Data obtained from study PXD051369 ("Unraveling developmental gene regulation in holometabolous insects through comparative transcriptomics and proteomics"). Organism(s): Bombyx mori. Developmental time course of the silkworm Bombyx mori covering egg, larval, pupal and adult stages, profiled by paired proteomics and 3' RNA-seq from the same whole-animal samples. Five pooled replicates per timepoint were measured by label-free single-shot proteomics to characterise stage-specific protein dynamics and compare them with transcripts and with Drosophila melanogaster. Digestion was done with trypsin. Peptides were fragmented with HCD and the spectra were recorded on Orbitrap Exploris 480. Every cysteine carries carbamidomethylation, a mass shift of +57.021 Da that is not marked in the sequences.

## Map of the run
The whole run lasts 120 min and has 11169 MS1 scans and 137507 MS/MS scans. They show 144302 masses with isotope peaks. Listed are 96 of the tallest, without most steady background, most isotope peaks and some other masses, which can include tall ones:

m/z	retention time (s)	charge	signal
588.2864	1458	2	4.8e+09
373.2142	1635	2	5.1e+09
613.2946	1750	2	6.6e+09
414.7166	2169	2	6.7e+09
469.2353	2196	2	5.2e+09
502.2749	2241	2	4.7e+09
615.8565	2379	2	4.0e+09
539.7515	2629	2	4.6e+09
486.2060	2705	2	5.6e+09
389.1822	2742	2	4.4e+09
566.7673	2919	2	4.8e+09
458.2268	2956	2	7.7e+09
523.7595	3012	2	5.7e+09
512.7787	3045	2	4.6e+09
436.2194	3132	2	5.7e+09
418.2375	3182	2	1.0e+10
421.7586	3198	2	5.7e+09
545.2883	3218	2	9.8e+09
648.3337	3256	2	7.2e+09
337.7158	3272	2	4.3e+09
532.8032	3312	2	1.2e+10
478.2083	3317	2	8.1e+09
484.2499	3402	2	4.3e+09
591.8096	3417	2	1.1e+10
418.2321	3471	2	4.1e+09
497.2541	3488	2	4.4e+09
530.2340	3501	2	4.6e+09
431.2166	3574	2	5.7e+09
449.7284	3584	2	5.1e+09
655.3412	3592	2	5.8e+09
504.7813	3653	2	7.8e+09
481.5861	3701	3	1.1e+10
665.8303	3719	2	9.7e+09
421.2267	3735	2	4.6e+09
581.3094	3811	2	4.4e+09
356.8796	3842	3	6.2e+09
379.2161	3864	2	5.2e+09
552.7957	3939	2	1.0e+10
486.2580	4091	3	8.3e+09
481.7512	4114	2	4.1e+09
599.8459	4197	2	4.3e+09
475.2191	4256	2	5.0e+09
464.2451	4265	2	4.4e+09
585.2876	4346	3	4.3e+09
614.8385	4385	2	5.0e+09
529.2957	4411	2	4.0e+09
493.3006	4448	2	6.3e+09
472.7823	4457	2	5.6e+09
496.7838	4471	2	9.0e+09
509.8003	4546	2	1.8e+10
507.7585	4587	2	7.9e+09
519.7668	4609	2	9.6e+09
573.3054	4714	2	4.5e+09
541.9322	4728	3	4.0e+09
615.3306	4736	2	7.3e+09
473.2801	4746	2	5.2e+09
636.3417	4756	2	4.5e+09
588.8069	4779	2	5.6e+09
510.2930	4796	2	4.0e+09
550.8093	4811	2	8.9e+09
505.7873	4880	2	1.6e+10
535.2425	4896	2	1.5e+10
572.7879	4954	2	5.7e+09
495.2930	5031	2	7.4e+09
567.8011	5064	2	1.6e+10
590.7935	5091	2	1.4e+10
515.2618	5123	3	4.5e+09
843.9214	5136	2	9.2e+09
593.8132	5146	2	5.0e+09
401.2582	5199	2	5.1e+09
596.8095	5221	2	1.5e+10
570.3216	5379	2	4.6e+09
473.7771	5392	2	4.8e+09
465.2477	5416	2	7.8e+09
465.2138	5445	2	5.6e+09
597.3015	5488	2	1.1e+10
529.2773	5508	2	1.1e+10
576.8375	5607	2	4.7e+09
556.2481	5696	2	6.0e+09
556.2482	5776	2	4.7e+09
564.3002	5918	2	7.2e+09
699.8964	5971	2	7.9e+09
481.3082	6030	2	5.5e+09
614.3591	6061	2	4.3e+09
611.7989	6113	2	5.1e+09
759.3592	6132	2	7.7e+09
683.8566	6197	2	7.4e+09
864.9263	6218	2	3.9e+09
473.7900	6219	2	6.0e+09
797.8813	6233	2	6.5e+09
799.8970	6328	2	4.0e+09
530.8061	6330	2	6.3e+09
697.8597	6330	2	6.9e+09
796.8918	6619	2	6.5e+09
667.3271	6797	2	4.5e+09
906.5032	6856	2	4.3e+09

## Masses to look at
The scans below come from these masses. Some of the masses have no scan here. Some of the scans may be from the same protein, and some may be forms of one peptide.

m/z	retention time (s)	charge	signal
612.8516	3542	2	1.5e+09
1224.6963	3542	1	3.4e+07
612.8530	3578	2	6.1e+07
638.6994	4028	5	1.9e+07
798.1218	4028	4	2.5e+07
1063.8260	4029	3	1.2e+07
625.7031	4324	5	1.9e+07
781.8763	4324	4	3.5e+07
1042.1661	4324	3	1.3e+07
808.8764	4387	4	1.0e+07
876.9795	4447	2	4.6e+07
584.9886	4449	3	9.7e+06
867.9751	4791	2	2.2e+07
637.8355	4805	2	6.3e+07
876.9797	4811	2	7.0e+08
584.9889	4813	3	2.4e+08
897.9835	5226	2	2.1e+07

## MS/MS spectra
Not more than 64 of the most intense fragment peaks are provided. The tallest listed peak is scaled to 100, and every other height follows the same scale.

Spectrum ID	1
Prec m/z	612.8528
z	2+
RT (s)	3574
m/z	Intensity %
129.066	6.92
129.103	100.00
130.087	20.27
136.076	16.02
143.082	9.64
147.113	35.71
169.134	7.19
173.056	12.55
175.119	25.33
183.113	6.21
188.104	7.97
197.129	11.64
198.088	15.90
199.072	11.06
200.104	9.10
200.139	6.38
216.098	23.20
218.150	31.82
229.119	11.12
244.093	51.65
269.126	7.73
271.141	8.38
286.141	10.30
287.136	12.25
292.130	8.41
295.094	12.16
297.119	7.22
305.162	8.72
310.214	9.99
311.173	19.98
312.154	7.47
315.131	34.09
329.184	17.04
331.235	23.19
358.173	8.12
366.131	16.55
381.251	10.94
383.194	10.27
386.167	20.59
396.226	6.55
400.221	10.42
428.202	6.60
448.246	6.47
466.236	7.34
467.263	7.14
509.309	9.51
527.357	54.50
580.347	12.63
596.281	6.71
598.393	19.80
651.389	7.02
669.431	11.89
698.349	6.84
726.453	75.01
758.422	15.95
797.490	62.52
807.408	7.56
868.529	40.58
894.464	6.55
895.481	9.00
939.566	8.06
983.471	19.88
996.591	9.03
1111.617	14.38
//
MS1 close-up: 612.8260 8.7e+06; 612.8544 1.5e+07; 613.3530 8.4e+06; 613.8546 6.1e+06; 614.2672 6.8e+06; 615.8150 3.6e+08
Rank 1: LDGAAAGAAPVLAK
Confidence: 99%
Source protein: Putative cuticle protein (BmorCPH2, C0H6F8)
Ions assigned:
- y1-H2O, 129.103
- y8, 726.453
- y9, 797.490
- y5, 527.357
- int. DGA, 244.093
- y10, 868.529
- y1, 147.113
- int. DGAA, 315.131
- y2, 218.150
- y3, 331.235
- y1-NH3, 130.087
- y6, 598.393
- y13, 1111.617
- y7, 669.431
- b2, 229.119
- int. APVL, 381.251
- b3, 286.141
- int. PVL, 310.214
- int. GAA, 200.104
- y12, 996.591
- int. GAAA, 271.141
- y11, 939.566
- b9, 698.349
- b11, 894.464
- y2-H2O, 200.139

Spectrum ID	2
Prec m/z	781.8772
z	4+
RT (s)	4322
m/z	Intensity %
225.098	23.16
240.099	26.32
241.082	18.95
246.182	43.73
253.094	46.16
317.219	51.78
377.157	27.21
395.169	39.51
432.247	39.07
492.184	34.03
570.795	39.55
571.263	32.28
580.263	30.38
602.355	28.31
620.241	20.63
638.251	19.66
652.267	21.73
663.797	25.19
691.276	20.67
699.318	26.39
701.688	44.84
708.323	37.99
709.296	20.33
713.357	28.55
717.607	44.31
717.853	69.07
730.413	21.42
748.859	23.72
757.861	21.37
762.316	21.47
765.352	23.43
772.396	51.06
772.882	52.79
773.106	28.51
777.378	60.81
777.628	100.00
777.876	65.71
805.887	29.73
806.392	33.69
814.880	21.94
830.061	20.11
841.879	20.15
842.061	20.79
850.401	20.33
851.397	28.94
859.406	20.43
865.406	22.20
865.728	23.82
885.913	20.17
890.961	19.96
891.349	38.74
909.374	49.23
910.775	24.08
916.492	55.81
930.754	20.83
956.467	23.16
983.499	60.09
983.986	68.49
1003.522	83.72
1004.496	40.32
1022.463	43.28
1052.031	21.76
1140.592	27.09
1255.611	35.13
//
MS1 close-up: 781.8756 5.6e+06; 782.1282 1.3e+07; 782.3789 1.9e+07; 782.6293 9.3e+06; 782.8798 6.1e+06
Rank 1: EQHDQAAEIHGQAVNAAVDHSWQAVDAVK
Confidence: 99%
Source protein: a variant or close relative of Putative cuticle protein (BmorCPH2, C0H6F8)
Ions assigned:
- parent-NH3 4+, 777.628
- y9, 1003.522
- y27 4+ isotope, 717.853
- parent-NH3 4+ isotope, 777.876
- parent-H2O 4+, 777.378
- y19 2+, 983.499
- y8, 916.492
- y3, 317.219
- b8, 909.374
- int. HD, 253.094
- y20 3+, 701.688
- y27 4+, 717.607
- y2, 246.182
- b9, 1022.463
- y10 2+, 570.795
- b3, 395.169
- y4, 432.247
- b8-H2O, 891.349
- b13 2+, 708.323
- y11, 1255.611
- b4-H2O, 492.184
- b15-H2O 2+ isotope, 806.392
- b10-H2O 2+, 571.263
- b10 2+, 580.263
- b15-H2O 2+, 805.887
- y13 2+, 713.357
- y6, 602.355
- b3-H2O, 377.157
- y10, 1140.592
- b13-H2O 2+, 699.318
- b2-H2O, 240.099
- b12-H2O 2+, 663.797
- y26 3+, 910.775
- b14-H2O 2+, 748.859
- int. HS, 225.098
- y27 3+, 956.467
- b24 3+, 865.406
- b15 2+, 814.880
- y20 2+, 1052.031
- b7-H2O, 762.316
- y7, 730.413
- b14 2+, 757.861
- b6-H2O, 691.276
- b5-H2O, 620.241
- b6, 709.296
- b16 2+, 850.401
- b17 2+, 885.913
- b16-NH3 2+, 841.879
- y17 2+, 890.961
- b5, 638.251
- b2-NH3, 241.082

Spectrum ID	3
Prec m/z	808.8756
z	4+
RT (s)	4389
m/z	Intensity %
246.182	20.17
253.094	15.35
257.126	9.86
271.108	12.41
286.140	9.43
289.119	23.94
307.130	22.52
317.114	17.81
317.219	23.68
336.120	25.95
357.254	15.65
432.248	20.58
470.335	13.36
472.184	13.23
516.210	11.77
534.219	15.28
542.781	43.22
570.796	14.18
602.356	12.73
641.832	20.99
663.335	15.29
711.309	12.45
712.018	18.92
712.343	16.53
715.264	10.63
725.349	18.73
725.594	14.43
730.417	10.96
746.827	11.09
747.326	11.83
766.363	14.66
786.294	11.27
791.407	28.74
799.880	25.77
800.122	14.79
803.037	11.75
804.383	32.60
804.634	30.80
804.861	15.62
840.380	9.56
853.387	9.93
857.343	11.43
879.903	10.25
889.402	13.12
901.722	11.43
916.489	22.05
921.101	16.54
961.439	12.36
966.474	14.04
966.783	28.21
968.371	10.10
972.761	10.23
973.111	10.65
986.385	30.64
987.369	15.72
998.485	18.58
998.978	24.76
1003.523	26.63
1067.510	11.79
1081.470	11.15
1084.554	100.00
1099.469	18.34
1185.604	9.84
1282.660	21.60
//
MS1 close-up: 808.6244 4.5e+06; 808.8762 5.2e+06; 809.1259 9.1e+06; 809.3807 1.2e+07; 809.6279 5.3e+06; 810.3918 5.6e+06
Rank 1: (carb)-EYHDQAAEIHGQAVNAAEDHSWQAVDAVK
Confidence: 30%
Source protein: Putative cuticle protein (BmorCPH2, C0H6F8), if the peptide is right
Ions assigned:
- y9, 1003.523
- b2, 336.120
- y19 2+ isotope, 998.978
- y3, 317.219
- y8, 916.489
- y4, 432.248
- y2, 246.182
- y19 2+, 998.485
- y10 2+, 570.796
- b16 2+, 889.402
- y6, 602.356
- b13 2+, 747.326
- y7, 730.417
- b26 3+, 972.761
- int. GQA, 257.126
- int. AVD, 286.140

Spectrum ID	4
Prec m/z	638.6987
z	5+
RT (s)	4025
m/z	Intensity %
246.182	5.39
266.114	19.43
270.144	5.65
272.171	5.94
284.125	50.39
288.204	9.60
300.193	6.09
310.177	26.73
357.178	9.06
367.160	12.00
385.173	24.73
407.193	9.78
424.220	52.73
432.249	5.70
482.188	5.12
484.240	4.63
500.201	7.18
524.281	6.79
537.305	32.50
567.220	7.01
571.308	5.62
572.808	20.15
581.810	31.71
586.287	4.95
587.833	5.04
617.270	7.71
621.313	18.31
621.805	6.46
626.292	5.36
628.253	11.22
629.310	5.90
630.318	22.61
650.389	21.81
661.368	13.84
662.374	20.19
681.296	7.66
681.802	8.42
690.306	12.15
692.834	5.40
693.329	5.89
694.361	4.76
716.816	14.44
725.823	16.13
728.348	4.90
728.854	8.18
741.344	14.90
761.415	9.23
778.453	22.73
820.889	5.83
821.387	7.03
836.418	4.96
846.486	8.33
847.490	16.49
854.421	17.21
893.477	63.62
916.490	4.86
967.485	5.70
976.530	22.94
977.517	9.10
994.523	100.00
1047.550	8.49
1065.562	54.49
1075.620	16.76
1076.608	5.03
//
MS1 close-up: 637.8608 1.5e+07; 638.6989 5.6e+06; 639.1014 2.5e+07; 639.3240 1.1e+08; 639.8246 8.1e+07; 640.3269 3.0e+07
Rank 1: EYHDQAAEIHGQAVNAAEDHSWQAVDAVK
Confidence: 90%
Source protein: Putative cuticle protein (BmorCPH2, C0H6F8)
Ions assigned:
- b13 2+, 725.823
- b13-H2O 2+, 716.816
- b12 2+, 690.306
- b12-H2O 2+ isotope, 681.802
- y13 2+ isotope, 728.854
- b11-H2O 2+, 617.270
- b12-H2O 2+, 681.296
- y15 2+ isotope, 821.387
- y3-NH3, 300.193
- y15 2+, 820.889
- y4, 432.249
- y12 2+, 692.834
- y2, 246.182
- y13 2+, 728.348
- y8, 916.490
Likely interfering peptide: DPATDQLINYK (2+), giving b3 284.125, y2 310.177, b4 385.173, y3 424.220, b5 500.201, y4 537.305, y5 650.389, b7 741.344, y6 778.453, y7 893.477, y8 994.523, y9 1065.562

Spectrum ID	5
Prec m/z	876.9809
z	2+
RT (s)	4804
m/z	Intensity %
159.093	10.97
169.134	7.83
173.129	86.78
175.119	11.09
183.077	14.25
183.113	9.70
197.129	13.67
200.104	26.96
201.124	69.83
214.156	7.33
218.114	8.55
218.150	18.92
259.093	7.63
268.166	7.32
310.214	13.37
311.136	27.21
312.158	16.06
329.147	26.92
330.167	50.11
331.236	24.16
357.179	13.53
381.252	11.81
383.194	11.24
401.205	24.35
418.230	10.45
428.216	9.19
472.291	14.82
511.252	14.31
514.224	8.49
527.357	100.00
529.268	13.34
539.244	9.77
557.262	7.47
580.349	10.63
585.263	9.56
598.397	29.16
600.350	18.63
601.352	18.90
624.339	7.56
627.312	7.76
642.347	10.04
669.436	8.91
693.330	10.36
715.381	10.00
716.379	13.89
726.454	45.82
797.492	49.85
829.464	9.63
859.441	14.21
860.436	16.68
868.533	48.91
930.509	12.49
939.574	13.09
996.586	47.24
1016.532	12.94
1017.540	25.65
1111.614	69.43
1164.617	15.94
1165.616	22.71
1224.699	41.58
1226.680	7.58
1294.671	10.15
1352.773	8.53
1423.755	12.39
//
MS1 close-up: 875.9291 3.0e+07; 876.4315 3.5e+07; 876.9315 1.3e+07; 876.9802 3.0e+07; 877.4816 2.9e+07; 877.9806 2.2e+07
Compared with scan 1, the neutral mass is about 528.26 Da heavier. Shared peaks include scan 1's y6, y7, y8, y9, y10, y11, y12 and y13.
Rank 1: TVEAQLDGAAAGAAPVLAK
Confidence: 99%
Source protein: Putative cuticle protein (BmorCPH2, C0H6F8)
Ions assigned:
- y5, 527.357
- a2, 173.129
- b2, 201.124
- y13, 1111.614
- b3, 330.167
- y9, 797.492
- y10, 868.533
- y12, 996.586
- y8, 726.454
- y14, 1224.699
- y6, 598.397
- int. EAQ-H2O, 311.136
- int. AQ, 200.104
- int. EAQ, 329.147
- b4, 401.205
- y3, 331.236
- y2, 218.150
- b3-H2O, 312.158
- b5-H2O, 511.252
- int. PV, 197.129
- int. QLD, 357.179
- int. PVL, 310.214
- b5, 529.268
- y11, 939.574
- int. APVL, 381.252
- b4-H2O, 383.194
- b6, 642.347
- b2-H2O, 183.113
- int. VEAQ, 428.216
- y7, 669.436
- y15, 1352.773
- int. PV-CO, 169.134
- b6-H2O, 624.339
- int. APV, 268.166

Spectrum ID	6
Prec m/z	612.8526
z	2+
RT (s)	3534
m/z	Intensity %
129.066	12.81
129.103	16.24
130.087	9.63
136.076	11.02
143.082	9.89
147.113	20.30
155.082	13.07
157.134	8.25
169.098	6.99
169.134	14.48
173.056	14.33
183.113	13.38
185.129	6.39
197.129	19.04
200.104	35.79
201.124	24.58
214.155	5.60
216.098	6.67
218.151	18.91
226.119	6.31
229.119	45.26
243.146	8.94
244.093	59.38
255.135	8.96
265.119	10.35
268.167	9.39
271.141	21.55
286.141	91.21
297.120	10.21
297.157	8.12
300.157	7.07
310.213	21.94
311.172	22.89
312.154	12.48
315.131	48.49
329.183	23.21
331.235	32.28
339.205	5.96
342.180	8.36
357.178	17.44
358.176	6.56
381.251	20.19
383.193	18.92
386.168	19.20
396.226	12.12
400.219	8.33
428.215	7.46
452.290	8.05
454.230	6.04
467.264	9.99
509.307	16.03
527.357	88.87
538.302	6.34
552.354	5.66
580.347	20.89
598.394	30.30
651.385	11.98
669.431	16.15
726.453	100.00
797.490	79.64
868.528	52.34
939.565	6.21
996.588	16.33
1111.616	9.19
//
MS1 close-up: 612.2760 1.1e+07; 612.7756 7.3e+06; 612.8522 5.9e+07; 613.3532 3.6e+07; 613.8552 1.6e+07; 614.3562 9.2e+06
The same precursor as scan 1. Shared peaks include scan 1's y6, y7, y8, y9, y10, y11, y12 and y13.
Rank 1: LDGAAAGAAPVLAK
Confidence: 99%
Source protein: Putative cuticle protein (BmorCPH2, C0H6F8)
Ions assigned:
- y8, 726.453
- b3, 286.141
- y5, 527.357
- y9, 797.490
- int. DGA, 244.093
- y10, 868.528
- int. DGAA, 315.131
- b2, 229.119
- int. GAA, 200.104
- y3, 331.235
- y6, 598.394
- a2, 201.124
- a4, 329.183
- int. PVL, 310.213
- int. GAAA, 271.141
- y1, 147.113
- int. APVL, 381.251
- int. PV, 197.129
- y2, 218.151
- b4, 357.178
- y12, 996.588
- y1-H2O, 129.103
- y7, 669.431
- int. PV-CO, 169.134
- int. DG, 173.056
- int. GA, 129.066
- int. AA, 143.082
- y1-NH3, 130.087
- int. APV, 268.167
- y13, 1111.616
- a5, 400.219
- int. LA-CO, 157.134
- int. GAAP, 297.157
- b5, 428.215
- int. AP, 169.098
- int. LA, 185.129
- y11, 939.565
- int. AAPV, 339.205

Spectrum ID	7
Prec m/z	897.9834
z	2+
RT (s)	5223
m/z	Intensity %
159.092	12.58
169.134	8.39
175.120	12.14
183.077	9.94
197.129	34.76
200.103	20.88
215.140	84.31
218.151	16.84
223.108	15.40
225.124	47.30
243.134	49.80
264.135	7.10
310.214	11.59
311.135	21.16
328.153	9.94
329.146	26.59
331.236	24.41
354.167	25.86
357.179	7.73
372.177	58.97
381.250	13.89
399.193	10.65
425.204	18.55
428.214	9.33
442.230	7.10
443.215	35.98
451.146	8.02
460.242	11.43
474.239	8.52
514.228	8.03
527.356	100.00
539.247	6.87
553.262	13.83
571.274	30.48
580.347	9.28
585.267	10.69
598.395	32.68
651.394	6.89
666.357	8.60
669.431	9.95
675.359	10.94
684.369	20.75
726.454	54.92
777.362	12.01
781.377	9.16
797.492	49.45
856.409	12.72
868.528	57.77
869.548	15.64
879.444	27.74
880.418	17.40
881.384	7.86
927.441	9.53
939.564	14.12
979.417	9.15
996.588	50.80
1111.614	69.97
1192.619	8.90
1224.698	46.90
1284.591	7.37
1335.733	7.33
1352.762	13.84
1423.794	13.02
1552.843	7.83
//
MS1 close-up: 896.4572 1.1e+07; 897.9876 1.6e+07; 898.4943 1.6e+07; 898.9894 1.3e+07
Against scan 5, this peptide measures about 42.00 Da heavier. Shared peaks include that scan's y8, y9, y10, y11, y12, y13, y14 and y15. Moved by the same mass: scan 5's b2 to 243.134, b3 to 372.177, b4 to 443.215, b5 to 571.274.
Rank 1: (ac)-TVEAQLDGAAAGAAPVLAK
Confidence: 80%
Source protein: Putative cuticle protein (BmorCPH2, C0H6F8), if the peptide is right
Ions assigned:
- y5, 527.356
- a2, 215.140
- y13, 1111.614
- b3, 372.177
- y10, 868.528
- y8, 726.454
- y12, 996.588
- b2, 243.134
- y9, 797.492
- b2-H2O, 225.124
- y14, 1224.698
- b4, 443.215
- int. PV, 197.129
- y6, 598.395
- b5, 571.274
- int. EAQ, 329.146
- b3-H2O, 354.167
- y3, 331.236
- int. EAQ-H2O, 311.135
- int. AQ, 200.103
- b4-H2O, 425.204
- y2, 218.151
- y11, 939.564
- int. APVL, 381.250
- y15, 1352.762
- b5-H2O, 553.262
- y16, 1423.794
- b8, 856.409
- int. PVL, 310.214
- y7, 669.431
- b9, 927.441
- int. VEAQ, 428.214
- b7-H2O, 781.377
- int. PV-CO, 169.134
- y17, 1552.843
- int. QLD, 357.179
- y15-NH3, 1335.733
- int. EAQL, 442.230

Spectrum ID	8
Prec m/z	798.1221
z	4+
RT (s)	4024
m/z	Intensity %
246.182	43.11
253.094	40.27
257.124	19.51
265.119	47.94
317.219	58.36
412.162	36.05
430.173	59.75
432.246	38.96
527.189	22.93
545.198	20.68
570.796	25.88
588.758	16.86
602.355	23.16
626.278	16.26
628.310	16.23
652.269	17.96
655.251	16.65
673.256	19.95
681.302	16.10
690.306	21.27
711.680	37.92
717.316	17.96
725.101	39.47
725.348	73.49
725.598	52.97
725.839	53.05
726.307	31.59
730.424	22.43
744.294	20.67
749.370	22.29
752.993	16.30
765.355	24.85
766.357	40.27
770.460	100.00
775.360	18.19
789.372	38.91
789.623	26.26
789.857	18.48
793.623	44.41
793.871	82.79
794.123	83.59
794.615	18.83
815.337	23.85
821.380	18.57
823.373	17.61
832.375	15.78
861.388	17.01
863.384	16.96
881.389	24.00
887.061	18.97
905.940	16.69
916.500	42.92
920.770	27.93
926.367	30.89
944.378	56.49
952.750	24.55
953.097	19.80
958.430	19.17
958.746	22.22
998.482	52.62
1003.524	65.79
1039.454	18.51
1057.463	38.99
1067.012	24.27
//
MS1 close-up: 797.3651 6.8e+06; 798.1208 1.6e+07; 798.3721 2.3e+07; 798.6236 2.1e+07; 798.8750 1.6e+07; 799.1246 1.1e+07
The same neutral mass as scan 4, in a different charge state and at about the same time. The peaks in common include scan 4's b12 2+, y2, y4 and y8.
Rank 1: EYHDQAAEIHGQAVNAAEDHSWQAVDAVK
Confidence: 99%
Source protein: Putative cuticle protein (BmorCPH2, C0H6F8)
Ions assigned:
- parent-NH3 4+ isotope, 794.123
- parent-NH3 4+, 793.871
- y27 4+ isotope, 725.348
- y9, 1003.524
- b3, 430.173
- y3, 317.219
- b8, 944.378
- y27 4+ 2nd isotope, 725.598
- y19 2+, 998.482
- a2, 265.119
- parent-H2O 4+, 793.623
- y2, 246.182
- y8, 916.500
- int. HD, 253.094
- b14-H2O 2+, 766.357
- y27 4+, 725.101
- b9, 1057.463
- y4, 432.246
- y20 3+, 711.680
- b3-H2O, 412.162
- b8-H2O, 926.367
- y26 3+, 920.770
- y10 2+, 570.796
- y20 2+, 1067.012
- b7, 815.337
- y6, 602.355
- b4-H2O, 527.189
- y21 3+, 749.370
- b12 2+, 690.306
- b4, 545.198
- b6, 744.294
- b5, 673.256
- int. GQA, 257.124
- b26 3+, 958.430
- b24 3+, 887.061
- b9-H2O, 1039.454
- b14 2+, 775.360
- b13-NH3 2+, 717.316
- b15-H2O 2+, 823.373
- b23 3+, 863.384
- b10-H2O 2+, 588.758
- y17 2+, 905.940
- b5-H2O, 655.251
- b11 2+, 626.278
- y11 2+, 628.310
- b12-H2O 2+, 681.302
- b15 2+, 832.375

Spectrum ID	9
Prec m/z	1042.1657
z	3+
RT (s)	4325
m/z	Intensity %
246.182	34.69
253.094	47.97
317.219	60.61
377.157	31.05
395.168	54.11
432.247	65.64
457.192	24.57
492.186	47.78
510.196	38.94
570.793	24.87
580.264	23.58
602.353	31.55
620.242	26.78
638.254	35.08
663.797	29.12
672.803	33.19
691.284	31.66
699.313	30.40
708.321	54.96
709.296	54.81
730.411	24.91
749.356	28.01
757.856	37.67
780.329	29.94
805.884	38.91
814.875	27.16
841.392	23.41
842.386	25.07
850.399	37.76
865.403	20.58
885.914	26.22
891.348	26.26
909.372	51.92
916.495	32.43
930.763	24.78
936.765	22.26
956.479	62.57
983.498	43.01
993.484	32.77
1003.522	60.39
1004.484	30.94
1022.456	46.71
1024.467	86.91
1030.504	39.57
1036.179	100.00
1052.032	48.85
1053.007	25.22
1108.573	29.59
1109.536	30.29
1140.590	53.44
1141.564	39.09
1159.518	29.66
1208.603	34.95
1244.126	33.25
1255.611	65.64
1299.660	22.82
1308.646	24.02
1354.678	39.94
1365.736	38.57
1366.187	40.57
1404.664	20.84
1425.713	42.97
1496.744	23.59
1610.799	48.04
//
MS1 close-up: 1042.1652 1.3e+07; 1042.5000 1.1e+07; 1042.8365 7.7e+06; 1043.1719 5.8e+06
The same neutral mass as scan 2, at another charge and at about the same time. Recurring here: that scan's y7, y8, y9, y10, y10 2+, y11, y19 2+ and y20 2+.
Rank 1: EQHDQAAEIHGQAVNAAVDHSWQAVDAVK
Confidence: 99%
Source protein: a variant or close relative of Putative cuticle protein (BmorCPH2, C0H6F8)
Ions assigned:
- y4, 432.247
- y11, 1255.611
- y3, 317.219
- y9, 1003.522
- b13 2+, 708.321
- b6, 709.296
- b3, 395.168
- y10, 1140.590
- b8, 909.372
- y20 2+, 1052.032
- y15, 1610.799
- int. HD, 253.094
- b4-H2O, 492.186
- b9, 1022.456
- y19 2+, 983.498
- y13, 1425.713
- y12, 1354.678
- b4, 510.196
- b16 2+, 850.399
- b14 2+, 757.856
- b5, 638.254
- y23 2+, 1208.603
- y2, 246.182
- y24 2+, 1244.126
- b12 2+, 672.803
- y8, 916.495
- b6-H2O, 691.284
- y6, 602.353
- b3-H2O, 377.157
- b13-H2O 2+, 699.313
- b7, 780.329
- b10, 1159.518
- y21 2+, 1108.573
- b12-H2O 2+, 663.797
- b15 2+, 814.875
- b5-H2O, 620.242
- b17 2+, 885.914
- y7, 730.411
- y10 2+, 570.793
- y14, 1496.744
- b10 2+, 580.264
- b16-H2O 2+, 841.392

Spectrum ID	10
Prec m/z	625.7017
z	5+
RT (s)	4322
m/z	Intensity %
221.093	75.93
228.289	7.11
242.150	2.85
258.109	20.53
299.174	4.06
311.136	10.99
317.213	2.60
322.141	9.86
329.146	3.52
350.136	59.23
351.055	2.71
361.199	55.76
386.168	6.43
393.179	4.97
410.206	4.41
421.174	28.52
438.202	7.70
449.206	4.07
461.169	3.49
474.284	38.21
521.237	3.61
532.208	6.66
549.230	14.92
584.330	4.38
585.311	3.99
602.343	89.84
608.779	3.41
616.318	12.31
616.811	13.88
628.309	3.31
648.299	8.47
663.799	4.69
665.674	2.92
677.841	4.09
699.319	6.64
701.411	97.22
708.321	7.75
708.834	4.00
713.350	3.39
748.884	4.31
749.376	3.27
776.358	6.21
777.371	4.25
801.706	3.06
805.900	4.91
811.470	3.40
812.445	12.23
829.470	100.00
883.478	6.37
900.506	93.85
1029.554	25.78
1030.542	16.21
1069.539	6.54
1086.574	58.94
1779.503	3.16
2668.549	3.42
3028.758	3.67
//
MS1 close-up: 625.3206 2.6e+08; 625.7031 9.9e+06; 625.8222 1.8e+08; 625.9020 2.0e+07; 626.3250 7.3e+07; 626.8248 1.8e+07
The same neutral mass as scan 9, in a different charge state and at about the same time. Shared peaks include that scan's b13 2+, y3 and y6.
Rank 1: EQHDQAAEIHGQAVNAAVDHSWQAVDAVK
Confidence: 90%
Source protein: a variant or close relative of Putative cuticle protein (BmorCPH2, C0H6F8)
Ions assigned:
- y6, 602.343
- b2, 258.109
- b13 2+, 708.321
- b13-H2O 2+, 699.319
- y15 2+, 805.900
- b12-H2O 2+, 663.799
- y6-H2O, 584.330
- y14 2+, 748.884
- y12 2+, 677.841
- b11 2+, 608.779
- y13 2+, 713.350
- y11 2+, 628.309
- y3, 317.213

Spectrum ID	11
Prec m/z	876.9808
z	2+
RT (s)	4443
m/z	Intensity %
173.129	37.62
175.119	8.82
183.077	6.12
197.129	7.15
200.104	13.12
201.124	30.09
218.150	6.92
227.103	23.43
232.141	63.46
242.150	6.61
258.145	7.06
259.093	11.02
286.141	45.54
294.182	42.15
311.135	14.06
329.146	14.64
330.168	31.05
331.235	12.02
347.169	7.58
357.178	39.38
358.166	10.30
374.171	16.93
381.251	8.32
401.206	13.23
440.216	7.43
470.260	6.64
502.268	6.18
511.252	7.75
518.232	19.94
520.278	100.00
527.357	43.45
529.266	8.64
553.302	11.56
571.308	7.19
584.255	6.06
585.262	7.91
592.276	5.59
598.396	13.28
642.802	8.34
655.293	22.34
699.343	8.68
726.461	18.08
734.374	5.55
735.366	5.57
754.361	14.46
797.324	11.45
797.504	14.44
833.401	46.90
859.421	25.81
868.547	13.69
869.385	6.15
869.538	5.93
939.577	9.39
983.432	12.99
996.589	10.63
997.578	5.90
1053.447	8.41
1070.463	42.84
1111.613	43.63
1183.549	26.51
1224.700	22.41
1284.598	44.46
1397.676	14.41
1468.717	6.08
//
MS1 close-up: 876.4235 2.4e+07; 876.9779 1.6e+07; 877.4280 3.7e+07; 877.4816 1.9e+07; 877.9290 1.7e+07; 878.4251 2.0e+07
The same precursor as scan 5, but 6 min earlier. Recurring here: that scan's y3, y5, y6, y8, y11, y12, y13 and y14.
Rank 1: TVEAQLDGAAAGAAPVLAK
Confidence: 99%
Source protein: Putative cuticle protein (BmorCPH2, C0H6F8)
Ions assigned:
- y13, 1111.613
- y5, 527.357
- a2, 173.129
- b3, 330.168
- b2, 201.124
- y14, 1224.700
- y8, 726.461
- int. EAQ, 329.146
- int. EAQ-H2O, 311.135
- y6, 598.396
- b4, 401.206
- int. GAA, 200.104
- y3, 331.235
- y12, 996.589
- y11, 939.577
- b5, 529.266
- int. APVL, 381.251
- b5-H2O, 511.252
- y2, 218.150
Likely interfering peptide: DGLALTLSNDVHGNDGR (2+), giving y1 175.119, y2 232.141, b3 286.141, y3 347.169, b4 357.178, b5 470.260, y5 518.232, b6 571.308, y6 655.293, y7 754.361, y8 869.385, y9 983.432, y10 1070.463, y11 1183.549, y12 1284.598, y13 1397.676, y14 1468.717

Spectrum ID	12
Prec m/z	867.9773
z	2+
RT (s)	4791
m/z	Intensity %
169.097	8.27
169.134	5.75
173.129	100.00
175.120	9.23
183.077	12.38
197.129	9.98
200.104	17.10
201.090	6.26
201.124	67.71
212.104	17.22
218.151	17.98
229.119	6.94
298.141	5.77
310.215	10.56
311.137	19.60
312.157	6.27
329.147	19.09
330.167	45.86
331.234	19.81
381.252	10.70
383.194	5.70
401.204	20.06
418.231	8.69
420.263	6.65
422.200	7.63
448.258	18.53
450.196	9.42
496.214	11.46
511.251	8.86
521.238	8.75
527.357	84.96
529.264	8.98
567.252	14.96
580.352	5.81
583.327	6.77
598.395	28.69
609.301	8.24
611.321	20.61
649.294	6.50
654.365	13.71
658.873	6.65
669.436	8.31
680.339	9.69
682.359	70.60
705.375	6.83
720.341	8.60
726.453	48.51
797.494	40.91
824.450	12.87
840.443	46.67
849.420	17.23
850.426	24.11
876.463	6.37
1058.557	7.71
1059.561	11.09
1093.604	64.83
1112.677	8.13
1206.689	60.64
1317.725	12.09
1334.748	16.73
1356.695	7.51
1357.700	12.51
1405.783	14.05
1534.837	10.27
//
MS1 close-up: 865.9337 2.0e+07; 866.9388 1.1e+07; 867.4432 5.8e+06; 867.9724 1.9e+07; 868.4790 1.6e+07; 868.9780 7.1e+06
Relative to scan 11, this peptide measures about 18.01 Da lighter. Shared peaks include scan 11's b3, b4, b5, y2, y3, y5, y6 and y8. Shifted by that mass: scan 11's y13 to 1093.604, y14 to 1206.689.
Rank 1: TVEAQLD(-h2o)GAAAGAAPVLAK
Confidence: 85%
Source protein: Putative cuticle protein (BmorCPH2, C0H6F8)
Ions assigned:
- a2, 173.129
- y5, 527.357
- b2, 201.124
- y13, 1093.604
- y14, 1206.689
- y8, 726.453
- b3, 330.167
- y9, 797.494
- y6, 598.395
- b4, 401.204
- y3, 331.234
- int. EAQ-H2O, 311.137
- int. EAQ, 329.147
- y2, 218.151
- b9-H2O, 849.420
- int. AQ, 200.104
- y15, 1334.748
- y16, 1405.783
- int. EA-H2O, 183.077
- y15-NH3, 1317.725
- int. APVL, 381.252
- int. PVL, 310.215
- y17, 1534.837
- int. PV, 197.129
- b5, 529.264
- b5-H2O, 511.251
- y7, 669.436
- int. AP, 169.097
- int. VE, 229.119
- y15-H2O 2+, 658.873
- b3-H2O, 312.157
- int. EA, 201.090
- int. PV-CO, 169.134
- b4-H2O, 383.194

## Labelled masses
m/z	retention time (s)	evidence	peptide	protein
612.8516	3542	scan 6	LDGAAAGAAPVLAK	BmorCPH2
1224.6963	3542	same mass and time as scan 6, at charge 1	LDGAAAGAAPVLAK	BmorCPH2
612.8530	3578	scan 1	LDGAAAGAAPVLAK	BmorCPH2
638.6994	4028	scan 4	EYHDQAAEIHGQAVNAAEDHSWQAVDAVK	BmorCPH2
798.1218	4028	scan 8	EYHDQAAEIHGQAVNAAEDHSWQAVDAVK	BmorCPH2
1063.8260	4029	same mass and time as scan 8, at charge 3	EYHDQAAEIHGQAVNAAEDHSWQAVDAVK	BmorCPH2
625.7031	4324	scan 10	EQHDQAAEIHGQAVNAAVDHSWQAVDAVK	a variant or close relative of BmorCPH2
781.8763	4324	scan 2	EQHDQAAEIHGQAVNAAVDHSWQAVDAVK	a variant or close relative of BmorCPH2
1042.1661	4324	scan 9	EQHDQAAEIHGQAVNAAVDHSWQAVDAVK	a variant or close relative of BmorCPH2
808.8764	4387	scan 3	(carb)-EYHDQAAEIHGQAVNAAEDHSWQAVDAVK (only a guess)	BmorCPH2, if the peptide is right
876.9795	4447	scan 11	TVEAQLDGAAAGAAPVLAK	BmorCPH2
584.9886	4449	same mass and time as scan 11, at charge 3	TVEAQLDGAAAGAAPVLAK	BmorCPH2
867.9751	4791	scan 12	TVEAQLD(-h2o)GAAAGAAPVLAK	BmorCPH2
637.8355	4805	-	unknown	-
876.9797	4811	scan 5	TVEAQLDGAAAGAAPVLAK	BmorCPH2
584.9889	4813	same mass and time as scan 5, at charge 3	TVEAQLDGAAAGAAPVLAK	BmorCPH2
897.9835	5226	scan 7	(ac)-TVEAQLDGAAAGAAPVLAK (uncertain)	BmorCPH2, if the peptide is right

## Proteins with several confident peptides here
- Scans 1, 2, 4, 5, 6, 8, 9, 10, 11 and 12: 4 peptides of Putative cuticle protein (BmorCPH2, C0H6F8) or of its close relatives. Scans 3 and 7 may belong here too.